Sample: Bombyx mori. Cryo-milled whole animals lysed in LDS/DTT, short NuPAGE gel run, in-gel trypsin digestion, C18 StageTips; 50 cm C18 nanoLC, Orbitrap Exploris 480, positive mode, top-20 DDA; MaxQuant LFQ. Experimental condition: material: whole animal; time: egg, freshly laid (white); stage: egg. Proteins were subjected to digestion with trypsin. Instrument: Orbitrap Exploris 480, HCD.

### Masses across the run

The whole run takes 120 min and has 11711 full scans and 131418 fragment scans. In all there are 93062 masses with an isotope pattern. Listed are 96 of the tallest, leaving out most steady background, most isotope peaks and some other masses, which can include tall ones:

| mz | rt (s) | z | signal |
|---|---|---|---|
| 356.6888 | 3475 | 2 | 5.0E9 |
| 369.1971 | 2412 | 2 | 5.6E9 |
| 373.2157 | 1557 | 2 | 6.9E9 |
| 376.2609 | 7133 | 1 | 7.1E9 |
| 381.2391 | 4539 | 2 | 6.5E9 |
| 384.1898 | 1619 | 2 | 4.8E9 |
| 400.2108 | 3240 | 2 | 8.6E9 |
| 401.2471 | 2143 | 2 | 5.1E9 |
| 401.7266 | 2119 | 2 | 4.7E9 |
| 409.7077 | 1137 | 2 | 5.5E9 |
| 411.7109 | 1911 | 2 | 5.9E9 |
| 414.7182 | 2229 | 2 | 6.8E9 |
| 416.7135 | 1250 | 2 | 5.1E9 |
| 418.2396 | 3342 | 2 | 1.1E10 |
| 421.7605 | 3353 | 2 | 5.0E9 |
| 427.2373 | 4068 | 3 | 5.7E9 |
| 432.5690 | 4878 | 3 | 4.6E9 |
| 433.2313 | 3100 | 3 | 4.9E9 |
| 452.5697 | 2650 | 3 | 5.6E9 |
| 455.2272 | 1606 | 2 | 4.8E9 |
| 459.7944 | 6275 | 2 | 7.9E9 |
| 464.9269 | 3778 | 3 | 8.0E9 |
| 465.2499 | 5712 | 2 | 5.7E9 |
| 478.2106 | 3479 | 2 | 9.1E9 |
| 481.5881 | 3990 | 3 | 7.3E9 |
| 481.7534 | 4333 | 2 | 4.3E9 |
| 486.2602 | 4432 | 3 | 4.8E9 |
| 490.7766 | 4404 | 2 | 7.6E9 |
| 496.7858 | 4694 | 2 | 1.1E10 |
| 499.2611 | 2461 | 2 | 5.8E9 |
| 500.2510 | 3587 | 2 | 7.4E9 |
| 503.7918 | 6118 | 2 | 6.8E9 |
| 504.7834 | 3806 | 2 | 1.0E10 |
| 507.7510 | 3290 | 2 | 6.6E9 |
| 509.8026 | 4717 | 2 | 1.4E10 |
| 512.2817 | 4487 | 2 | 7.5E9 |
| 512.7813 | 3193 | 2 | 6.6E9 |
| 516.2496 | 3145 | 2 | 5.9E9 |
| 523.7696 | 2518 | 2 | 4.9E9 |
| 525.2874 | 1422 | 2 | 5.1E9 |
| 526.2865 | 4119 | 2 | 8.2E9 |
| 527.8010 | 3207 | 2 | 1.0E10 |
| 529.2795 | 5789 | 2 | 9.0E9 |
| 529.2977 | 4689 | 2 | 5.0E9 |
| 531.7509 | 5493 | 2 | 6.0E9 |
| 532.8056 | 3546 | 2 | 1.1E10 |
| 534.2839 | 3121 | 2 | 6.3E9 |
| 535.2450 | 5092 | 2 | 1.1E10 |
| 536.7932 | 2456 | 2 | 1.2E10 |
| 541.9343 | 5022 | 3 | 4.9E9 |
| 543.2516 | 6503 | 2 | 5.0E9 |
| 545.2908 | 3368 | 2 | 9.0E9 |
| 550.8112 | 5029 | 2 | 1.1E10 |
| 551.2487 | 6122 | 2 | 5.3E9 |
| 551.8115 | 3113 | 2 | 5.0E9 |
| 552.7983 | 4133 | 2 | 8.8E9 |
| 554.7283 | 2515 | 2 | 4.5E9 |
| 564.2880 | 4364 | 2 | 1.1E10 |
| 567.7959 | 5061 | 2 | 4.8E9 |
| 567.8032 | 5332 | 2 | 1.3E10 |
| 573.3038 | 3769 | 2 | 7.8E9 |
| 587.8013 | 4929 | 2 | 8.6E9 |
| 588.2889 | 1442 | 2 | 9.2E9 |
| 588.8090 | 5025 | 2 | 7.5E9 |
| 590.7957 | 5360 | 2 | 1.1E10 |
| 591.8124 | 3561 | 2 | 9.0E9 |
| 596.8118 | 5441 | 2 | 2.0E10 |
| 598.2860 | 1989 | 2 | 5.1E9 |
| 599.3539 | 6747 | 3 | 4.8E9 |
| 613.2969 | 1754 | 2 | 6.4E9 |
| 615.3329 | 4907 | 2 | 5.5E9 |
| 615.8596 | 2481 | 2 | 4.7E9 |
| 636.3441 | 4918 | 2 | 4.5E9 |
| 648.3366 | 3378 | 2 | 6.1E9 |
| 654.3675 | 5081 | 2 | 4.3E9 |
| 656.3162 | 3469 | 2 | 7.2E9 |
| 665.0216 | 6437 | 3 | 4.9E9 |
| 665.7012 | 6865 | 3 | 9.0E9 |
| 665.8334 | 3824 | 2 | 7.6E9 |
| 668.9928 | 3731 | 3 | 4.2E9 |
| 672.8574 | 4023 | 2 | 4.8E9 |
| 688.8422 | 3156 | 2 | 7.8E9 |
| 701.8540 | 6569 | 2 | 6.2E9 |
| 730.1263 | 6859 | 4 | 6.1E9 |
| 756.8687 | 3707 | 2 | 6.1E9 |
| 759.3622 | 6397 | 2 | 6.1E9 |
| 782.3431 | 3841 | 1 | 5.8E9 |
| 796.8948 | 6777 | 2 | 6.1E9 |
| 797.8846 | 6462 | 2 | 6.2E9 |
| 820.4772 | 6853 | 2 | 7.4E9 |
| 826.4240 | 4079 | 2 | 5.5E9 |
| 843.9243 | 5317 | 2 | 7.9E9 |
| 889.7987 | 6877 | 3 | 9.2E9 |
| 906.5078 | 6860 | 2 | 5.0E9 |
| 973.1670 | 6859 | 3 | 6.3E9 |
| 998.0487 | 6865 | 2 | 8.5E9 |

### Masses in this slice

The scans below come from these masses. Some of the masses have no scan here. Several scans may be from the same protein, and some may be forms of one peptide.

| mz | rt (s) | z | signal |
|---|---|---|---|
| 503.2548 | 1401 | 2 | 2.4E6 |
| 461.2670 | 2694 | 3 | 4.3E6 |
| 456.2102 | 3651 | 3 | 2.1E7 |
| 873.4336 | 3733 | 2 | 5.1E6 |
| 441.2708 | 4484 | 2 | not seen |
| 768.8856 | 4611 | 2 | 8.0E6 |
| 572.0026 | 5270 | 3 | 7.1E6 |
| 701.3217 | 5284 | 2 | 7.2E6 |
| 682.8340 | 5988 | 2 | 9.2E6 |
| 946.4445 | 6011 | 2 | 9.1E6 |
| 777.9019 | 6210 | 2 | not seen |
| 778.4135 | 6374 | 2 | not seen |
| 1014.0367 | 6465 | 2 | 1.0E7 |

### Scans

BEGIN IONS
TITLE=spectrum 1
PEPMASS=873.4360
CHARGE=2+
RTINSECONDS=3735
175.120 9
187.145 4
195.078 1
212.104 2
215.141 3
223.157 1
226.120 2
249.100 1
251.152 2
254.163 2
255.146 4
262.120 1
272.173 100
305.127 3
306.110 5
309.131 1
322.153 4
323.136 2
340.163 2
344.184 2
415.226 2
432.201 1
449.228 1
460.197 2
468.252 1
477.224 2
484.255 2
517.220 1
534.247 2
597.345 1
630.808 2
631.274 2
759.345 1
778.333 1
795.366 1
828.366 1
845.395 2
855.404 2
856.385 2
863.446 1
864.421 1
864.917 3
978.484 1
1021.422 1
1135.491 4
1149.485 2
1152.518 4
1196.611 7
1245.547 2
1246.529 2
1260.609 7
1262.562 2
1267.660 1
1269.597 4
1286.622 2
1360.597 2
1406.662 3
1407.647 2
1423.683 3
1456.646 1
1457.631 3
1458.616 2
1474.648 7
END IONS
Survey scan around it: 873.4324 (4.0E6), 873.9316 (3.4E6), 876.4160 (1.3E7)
Ion assignments: 175.120 = y1, 187.145 = a2, 215.141 = b2, 344.184 = b3, 415.226 = b4, 468.252 = b5-H2O, 630.808 = y12++, 863.446 = y8, 864.421 = precursor-H2O++, 864.917 = precursor-NH3++, 1196.611 = y12-CH4SO, 1260.609 = y12
Top candidate: TLEAAPNADTGLGM(ox)NVR - highly likely, 90%
From: dolichyl-diphosphooligosaccharide--protein glycotransferase (A0A8R2G8H7)

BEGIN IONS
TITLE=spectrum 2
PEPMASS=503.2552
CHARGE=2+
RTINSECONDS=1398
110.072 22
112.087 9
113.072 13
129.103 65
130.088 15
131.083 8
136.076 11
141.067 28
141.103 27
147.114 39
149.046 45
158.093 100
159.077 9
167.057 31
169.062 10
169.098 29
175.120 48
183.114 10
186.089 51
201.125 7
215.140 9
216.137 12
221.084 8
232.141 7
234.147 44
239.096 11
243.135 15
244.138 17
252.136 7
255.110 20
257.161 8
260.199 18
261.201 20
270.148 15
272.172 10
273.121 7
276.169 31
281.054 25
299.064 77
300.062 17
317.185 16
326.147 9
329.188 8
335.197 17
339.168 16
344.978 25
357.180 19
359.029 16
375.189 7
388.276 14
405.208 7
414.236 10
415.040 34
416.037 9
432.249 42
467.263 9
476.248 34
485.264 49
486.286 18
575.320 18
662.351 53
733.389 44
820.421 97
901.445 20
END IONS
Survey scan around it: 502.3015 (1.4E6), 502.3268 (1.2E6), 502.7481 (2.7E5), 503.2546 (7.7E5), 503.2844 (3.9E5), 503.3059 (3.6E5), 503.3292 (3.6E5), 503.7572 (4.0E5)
Ion assignments: 112.087 = immonium R-NH3, 158.093 = a2, 169.062 = b2-NH3, 175.120 = y1, 186.089 = b2, 255.110 = b3-H2O, 273.121 = b3, 276.169 = y2, 326.147 = b4-H2O, 405.208 = y3, 476.248 = y4, 575.320 = y5, 662.351 = y6, 733.389 = y7, 820.421 = y8
Top candidate: NASASVAETR - almost certain, 99%
From: NADH:ubiquinone oxidoreductase intermediate-associated protein 30 domain-containing protein (101739791, A0A8R1WIW9)

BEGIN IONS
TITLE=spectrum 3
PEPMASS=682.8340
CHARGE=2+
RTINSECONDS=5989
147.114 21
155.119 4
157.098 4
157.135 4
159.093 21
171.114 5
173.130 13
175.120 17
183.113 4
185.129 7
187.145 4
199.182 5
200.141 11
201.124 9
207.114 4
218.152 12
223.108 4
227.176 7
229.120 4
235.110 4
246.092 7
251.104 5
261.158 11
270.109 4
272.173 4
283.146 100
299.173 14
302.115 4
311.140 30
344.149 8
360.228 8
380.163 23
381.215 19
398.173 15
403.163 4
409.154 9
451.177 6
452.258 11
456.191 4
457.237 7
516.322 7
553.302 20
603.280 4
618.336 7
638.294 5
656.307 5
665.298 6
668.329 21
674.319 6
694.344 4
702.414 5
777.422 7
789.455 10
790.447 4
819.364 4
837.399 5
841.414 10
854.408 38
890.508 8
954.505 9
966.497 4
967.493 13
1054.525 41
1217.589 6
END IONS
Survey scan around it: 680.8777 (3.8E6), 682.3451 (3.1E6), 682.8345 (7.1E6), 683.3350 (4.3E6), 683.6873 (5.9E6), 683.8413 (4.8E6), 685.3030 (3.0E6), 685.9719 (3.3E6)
Ion assignments: 147.114 = y1, 159.093 = immonium W, 200.141 = y2-H2O, 201.124 = y2-NH3, 207.114 = internal-AY-CO, 218.152 = y2, 223.108 = internal-YS-CO, 235.110 = internal-AY, 251.104 = internal-YS, 283.146 = a2, 302.115 = internal-WD, 311.140 = b2, 380.163 = b3-H2O, 381.215 = y3, 398.173 = b3, 403.163 = internal-WDT, 452.258 = y4, 553.302 = y5, 668.329 = y6, 674.319 = precursor-NH3++, 854.408 = y7, 967.493 = y8, 1054.525 = y9, 1217.589 = y10
Top candidate: FYSLWDTAYAK - almost certain, 99%
From: dolichyl-diphosphooligosaccharide--protein glycotransferase (A0A8R2G8H7)

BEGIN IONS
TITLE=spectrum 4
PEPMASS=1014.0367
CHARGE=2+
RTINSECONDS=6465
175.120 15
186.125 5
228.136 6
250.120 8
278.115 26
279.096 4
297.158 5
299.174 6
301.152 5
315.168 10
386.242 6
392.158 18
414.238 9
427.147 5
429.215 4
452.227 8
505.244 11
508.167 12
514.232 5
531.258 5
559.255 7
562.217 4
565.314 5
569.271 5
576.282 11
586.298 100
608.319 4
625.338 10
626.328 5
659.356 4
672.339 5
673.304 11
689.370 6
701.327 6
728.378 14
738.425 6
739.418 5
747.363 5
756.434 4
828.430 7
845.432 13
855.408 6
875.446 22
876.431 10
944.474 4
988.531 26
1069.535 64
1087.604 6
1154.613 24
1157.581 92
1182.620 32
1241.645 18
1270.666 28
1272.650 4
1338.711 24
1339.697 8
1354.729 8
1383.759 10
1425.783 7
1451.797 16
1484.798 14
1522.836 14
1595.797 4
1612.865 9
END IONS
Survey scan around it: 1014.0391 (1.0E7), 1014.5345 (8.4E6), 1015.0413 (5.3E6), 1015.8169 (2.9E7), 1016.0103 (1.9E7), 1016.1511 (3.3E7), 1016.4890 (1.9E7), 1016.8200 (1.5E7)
Ion assignments: none made
Top candidate: unassigned

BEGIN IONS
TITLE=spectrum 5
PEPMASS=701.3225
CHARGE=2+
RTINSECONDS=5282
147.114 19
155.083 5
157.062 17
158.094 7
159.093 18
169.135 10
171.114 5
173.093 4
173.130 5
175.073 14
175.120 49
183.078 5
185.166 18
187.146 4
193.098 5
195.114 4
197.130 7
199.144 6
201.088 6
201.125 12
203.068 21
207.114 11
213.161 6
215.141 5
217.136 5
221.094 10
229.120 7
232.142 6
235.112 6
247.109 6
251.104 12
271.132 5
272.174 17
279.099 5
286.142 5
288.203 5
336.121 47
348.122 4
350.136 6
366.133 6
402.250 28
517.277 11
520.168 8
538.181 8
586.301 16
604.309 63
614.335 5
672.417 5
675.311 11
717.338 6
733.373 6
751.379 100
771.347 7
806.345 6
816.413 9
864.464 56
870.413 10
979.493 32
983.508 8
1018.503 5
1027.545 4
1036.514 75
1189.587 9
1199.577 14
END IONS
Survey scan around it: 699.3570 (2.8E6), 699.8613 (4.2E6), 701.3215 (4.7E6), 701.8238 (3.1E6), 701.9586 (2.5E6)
Ion assignments: 158.094 = y1-NH3, 175.073 = a2, 175.120 = y1, 193.098 = internal-YG-CO, 201.125 = internal-DL-CO, 203.068 = b2, 207.114 = internal-FS-CO, 221.094 = internal-YG, 229.120 = internal-DL, 235.112 = internal-FS, 251.104 = internal-DY-CO, 279.099 = internal-DY, 286.142 = internal-GDL, 288.203 = y2, 336.121 = internal-DYG, 348.122 = b3-H2O, 350.136 = internal-FSD, 366.133 = b3, 402.250 = y3, 517.277 = y4, 520.168 = b5-H2O, 538.181 = b5, 586.301 = y5-H2O, 604.309 = y5, 733.373 = y6-H2O, 751.379 = y6, 864.464 = y7, 979.493 = y8, 1018.503 = y9-H2O, 1036.514 = y9, 1199.577 = y10
Top candidate: SDYGDLFSDNIR - almost certain, 99%
From: Protein misato (A0A8R2ARS5)

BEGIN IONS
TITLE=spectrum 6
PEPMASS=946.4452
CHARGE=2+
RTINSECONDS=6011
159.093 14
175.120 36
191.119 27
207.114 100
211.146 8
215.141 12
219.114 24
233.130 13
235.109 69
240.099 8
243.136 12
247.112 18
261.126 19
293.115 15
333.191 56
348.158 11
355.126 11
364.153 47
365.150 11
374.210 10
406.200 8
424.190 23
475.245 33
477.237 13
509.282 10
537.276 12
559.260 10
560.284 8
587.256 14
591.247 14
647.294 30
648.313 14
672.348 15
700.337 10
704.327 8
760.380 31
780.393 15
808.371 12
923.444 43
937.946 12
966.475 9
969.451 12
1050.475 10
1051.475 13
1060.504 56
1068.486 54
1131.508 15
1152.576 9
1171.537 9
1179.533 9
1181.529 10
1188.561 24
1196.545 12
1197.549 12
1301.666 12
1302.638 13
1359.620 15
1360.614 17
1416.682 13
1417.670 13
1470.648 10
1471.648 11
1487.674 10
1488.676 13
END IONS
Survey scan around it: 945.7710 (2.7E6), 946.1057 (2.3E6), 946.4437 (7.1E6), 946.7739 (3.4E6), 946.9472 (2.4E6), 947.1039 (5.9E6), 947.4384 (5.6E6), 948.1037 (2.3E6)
Ion assignments: 159.093 = immonium W, 175.120 = y1, 191.119 = a2, 219.114 = b2, 348.158 = b3, 475.245 = y3, 591.247 = b5, 647.294 = y5, 704.327 = b6, 760.380 = y6, 923.444 = y7, 969.451 = b8, 1060.504 = y8, 1171.537 = y9-NH3, 1188.561 = y9, 1416.682 = y11
Top candidate: AFEQDLQHYLGDNWR - almost certain, 99%
From: Heme oxygenase (732895, Q1HQ88)

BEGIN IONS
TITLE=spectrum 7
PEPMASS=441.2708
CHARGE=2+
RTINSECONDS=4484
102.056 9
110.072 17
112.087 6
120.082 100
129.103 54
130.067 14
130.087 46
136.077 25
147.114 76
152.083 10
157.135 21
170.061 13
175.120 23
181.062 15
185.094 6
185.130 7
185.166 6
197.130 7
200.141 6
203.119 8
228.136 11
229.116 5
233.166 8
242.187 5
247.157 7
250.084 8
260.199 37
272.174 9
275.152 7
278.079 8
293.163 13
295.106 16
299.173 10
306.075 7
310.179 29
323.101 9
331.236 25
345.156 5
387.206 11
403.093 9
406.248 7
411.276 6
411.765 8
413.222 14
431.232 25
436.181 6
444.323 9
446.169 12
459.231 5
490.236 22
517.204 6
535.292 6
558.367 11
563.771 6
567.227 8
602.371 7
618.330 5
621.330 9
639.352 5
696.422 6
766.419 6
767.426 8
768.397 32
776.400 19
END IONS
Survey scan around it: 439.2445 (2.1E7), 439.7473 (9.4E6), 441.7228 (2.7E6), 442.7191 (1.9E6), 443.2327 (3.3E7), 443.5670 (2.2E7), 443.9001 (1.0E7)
Ion assignments: none made
Top candidate: unknown

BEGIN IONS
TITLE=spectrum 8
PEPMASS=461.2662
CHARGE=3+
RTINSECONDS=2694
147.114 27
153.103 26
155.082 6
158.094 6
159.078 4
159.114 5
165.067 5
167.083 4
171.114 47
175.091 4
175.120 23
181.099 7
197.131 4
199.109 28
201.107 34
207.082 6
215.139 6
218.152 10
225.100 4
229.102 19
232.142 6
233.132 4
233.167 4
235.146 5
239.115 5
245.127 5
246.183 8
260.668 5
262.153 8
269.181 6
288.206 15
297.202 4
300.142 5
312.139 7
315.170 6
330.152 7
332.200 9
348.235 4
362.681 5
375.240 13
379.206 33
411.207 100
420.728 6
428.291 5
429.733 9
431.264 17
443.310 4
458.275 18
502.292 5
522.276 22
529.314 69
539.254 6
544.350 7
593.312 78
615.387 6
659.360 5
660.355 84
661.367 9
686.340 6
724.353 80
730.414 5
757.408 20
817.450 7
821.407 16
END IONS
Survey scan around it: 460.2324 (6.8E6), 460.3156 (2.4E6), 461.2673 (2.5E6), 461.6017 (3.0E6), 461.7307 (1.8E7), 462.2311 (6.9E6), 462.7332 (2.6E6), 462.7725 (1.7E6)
Ion assignments: 147.114 = y1, 218.152 = y2, 315.170 = y3-NH3, 431.264 = y4, 544.350 = y5, 615.387 = y6, 730.414 = y7, 817.450 = y8
Top candidate: KIHSVSDALVNAK - almost certain, 99%
From: Heme oxygenase (732895, Q1HQ88)
Likely co-fragmented peptide: TPMAM(ox)LSR/2 at m/z 461.73, with 175.120 = y1, 199.109 = b2, 262.153 = y2, 330.152 = b3, 375.240 = y3, 522.276 = y4, 593.312 = y5, 724.353 = y6, 821.407 = y7

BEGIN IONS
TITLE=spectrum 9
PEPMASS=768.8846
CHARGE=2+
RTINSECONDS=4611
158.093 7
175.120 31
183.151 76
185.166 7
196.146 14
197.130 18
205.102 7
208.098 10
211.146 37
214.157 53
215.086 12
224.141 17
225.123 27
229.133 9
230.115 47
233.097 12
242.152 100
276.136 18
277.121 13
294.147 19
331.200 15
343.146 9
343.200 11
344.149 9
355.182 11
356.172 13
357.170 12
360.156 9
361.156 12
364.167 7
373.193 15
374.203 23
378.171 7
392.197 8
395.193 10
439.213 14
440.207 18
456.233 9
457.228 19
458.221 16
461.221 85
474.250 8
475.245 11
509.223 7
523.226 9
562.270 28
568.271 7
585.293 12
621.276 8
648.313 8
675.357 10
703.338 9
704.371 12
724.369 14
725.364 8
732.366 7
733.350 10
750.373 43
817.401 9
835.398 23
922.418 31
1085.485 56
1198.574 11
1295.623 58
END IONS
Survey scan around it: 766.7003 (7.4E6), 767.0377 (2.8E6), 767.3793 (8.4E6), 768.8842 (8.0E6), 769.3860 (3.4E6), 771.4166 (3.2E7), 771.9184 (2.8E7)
Ion assignments: 214.157 = a2, 224.141 = b2-H2O, 225.123 = b2-NH3, 242.152 = b2, 343.146 = internal-SC(cam)I-H2O, 361.156 = internal-SC(cam)I, 364.167 = y3, 461.221 = y4, 562.270 = y5, 621.276 = internal-PIYSC(cam), 648.313 = y11++, 675.357 = y6, 703.338 = y12-H2O++, 922.418 = y8, 1085.485 = y9, 1198.574 = y10, 1295.623 = y11
Top candidate: IQPIYSC(cam)ITPGC(cam)K - almost certain, 99%
From: Protein misato (A0A8R2ARS5)

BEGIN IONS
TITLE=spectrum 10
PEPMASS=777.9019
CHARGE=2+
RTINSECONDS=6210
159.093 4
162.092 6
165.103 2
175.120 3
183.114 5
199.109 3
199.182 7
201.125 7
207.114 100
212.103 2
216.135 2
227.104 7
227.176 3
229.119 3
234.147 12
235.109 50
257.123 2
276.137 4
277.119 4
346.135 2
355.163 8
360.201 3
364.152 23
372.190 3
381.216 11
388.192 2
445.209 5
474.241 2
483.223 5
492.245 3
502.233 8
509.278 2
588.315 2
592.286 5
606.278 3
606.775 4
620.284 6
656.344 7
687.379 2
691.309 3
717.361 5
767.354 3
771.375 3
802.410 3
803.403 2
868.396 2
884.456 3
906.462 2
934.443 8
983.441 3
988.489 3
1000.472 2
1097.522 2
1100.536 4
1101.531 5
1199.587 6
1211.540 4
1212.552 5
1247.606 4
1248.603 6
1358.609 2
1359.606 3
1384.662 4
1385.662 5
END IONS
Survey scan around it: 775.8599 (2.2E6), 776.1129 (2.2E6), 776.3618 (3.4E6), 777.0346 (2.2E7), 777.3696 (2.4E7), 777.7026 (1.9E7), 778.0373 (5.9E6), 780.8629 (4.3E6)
Ion assignments: 159.093 = immonium W, 175.120 = y1, 199.182 = a2, 227.176 = b2, 360.201 = y3, 588.315 = y5, 687.379 = y6, 802.410 = y7, 988.489 = y8, 1199.587 = y10
Top candidate: LIEPNWDVLDANR - highly likely, 90%
From: Thymidylate kinase (A0A8R1WEE8)

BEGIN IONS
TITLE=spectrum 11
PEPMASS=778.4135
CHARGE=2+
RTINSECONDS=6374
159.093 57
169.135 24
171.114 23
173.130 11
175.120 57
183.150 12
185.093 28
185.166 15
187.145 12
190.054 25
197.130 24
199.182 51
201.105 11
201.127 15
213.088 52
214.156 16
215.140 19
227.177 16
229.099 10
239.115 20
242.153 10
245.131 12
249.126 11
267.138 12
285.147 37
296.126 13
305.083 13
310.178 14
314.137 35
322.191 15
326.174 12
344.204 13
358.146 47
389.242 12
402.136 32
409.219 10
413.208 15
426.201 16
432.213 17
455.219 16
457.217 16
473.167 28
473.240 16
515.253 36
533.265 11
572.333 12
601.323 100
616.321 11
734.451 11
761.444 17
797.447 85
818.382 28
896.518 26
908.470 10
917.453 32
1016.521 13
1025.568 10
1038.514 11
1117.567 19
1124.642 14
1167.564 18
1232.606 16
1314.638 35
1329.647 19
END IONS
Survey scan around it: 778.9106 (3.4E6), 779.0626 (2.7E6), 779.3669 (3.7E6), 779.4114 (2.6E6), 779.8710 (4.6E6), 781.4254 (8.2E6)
Ion assignments: 199.182 = a2, 227.177 = b2, 310.178 = y2, 473.240 = y3, 818.382 = y6, 917.453 = y7, 1016.521 = y8, 1117.567 = y9, 1232.606 = y10, 1329.647 = y11
Top candidate: LLPDTVVMDVYYK - almost certain, 99%
From: Amyloid protein-binding protein 2 (A0A8R2AJA2)

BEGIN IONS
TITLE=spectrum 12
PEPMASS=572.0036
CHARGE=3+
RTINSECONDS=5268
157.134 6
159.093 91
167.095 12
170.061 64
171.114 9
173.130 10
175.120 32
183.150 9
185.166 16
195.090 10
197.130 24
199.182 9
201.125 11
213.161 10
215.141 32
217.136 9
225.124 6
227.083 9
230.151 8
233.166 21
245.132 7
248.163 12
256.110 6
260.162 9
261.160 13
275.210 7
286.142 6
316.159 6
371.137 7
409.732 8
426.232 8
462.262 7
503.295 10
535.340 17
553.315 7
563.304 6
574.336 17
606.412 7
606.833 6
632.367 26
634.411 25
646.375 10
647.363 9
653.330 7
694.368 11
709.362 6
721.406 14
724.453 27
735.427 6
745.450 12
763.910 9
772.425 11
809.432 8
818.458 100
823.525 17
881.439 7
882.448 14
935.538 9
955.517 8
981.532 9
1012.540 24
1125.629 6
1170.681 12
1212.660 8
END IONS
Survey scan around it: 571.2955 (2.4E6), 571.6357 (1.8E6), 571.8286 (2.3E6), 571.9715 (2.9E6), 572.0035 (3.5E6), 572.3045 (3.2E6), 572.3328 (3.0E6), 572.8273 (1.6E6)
Ion assignments: 175.120 = b3-H2O++, 275.210 = y2, 535.340 = b5, 606.412 = a6, 634.411 = b6, 935.538 = b9, 981.532 = y8
Top candidate: RPLPAVVSDIIYDKK - more likely than not, 80% or ELATKPLSQLGIDVTK as its M+1 isotope - less likely, 15%
From: RHD domain-containing protein (692440, A0A8R2QY42), if the peptide is right
Likely co-fragmented peptide: WGGSLSIGHPFAATGVR/3 at m/z 571.64, with 503.295 = y5, 574.336 = y6, 721.406 = y7, 818.458 = y8, 955.517 = y9, 1012.540 = y10, 1125.629 = y11, 1212.660 = y12

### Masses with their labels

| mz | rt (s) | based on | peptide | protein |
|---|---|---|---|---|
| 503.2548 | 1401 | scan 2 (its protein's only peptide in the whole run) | NASASVAETR | NADH:ubiquinone oxidoreductase intermediate-associated protein 30 domain-containing protein (A0A8R1WIW9) (rests on one peptide) |
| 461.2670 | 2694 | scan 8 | KIHSVSDALVNAK | Heme oxygenase (Q1HQ88) |
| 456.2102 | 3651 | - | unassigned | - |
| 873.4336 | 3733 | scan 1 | TLEAAPNADTGLGM(ox)NVR | dolichyl-diphosphooligosaccharide--protein glycotransferase (A0A8R2G8H7) |
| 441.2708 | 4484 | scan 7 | unassigned | - |
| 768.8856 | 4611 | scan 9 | IQPIYSC(cam)ITPGC(cam)K | Protein misato (A0A8R2ARS5) |
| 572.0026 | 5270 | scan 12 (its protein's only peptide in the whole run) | RPLPAVVSDIIYDKK (uncertain) | RHD domain-containing protein (A0A8R2QY42), if the peptide is right (rests on one peptide) |
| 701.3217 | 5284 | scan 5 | SDYGDLFSDNIR | Protein misato (A0A8R2ARS5) |
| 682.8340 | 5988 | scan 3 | FYSLWDTAYAK | dolichyl-diphosphooligosaccharide--protein glycotransferase (A0A8R2G8H7) |
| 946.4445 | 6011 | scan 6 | AFEQDLQHYLGDNWR | Heme oxygenase (Q1HQ88) |
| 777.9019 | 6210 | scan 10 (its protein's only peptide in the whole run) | LIEPNWDVLDANR | Thymidylate kinase (A0A8R1WEE8) (rests on one peptide) |
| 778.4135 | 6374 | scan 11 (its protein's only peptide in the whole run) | LLPDTVVMDVYYK | Amyloid protein-binding protein 2 (A0A8R2AJA2) (rests on one peptide) |
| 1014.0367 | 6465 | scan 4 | unassigned | - |

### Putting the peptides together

- Scans 1 and 3: 2 peptides of dolichyl-diphosphooligosaccharide--protein glycotransferase (A0A8R2G8H7). These scans cover residues 340-350 and 469-485 of its 777 residues.
- Scans 5 and 9: 2 peptides of Protein misato (A0A8R2ARS5). These scans cover residues 174-185 and 370-382 of its 545 residues.
- Scans 6 and 8: 2 peptides of Heme oxygenase (732895, Q1HQ88). These scans cover residues 17-29 and 80-94 of its 245 residues.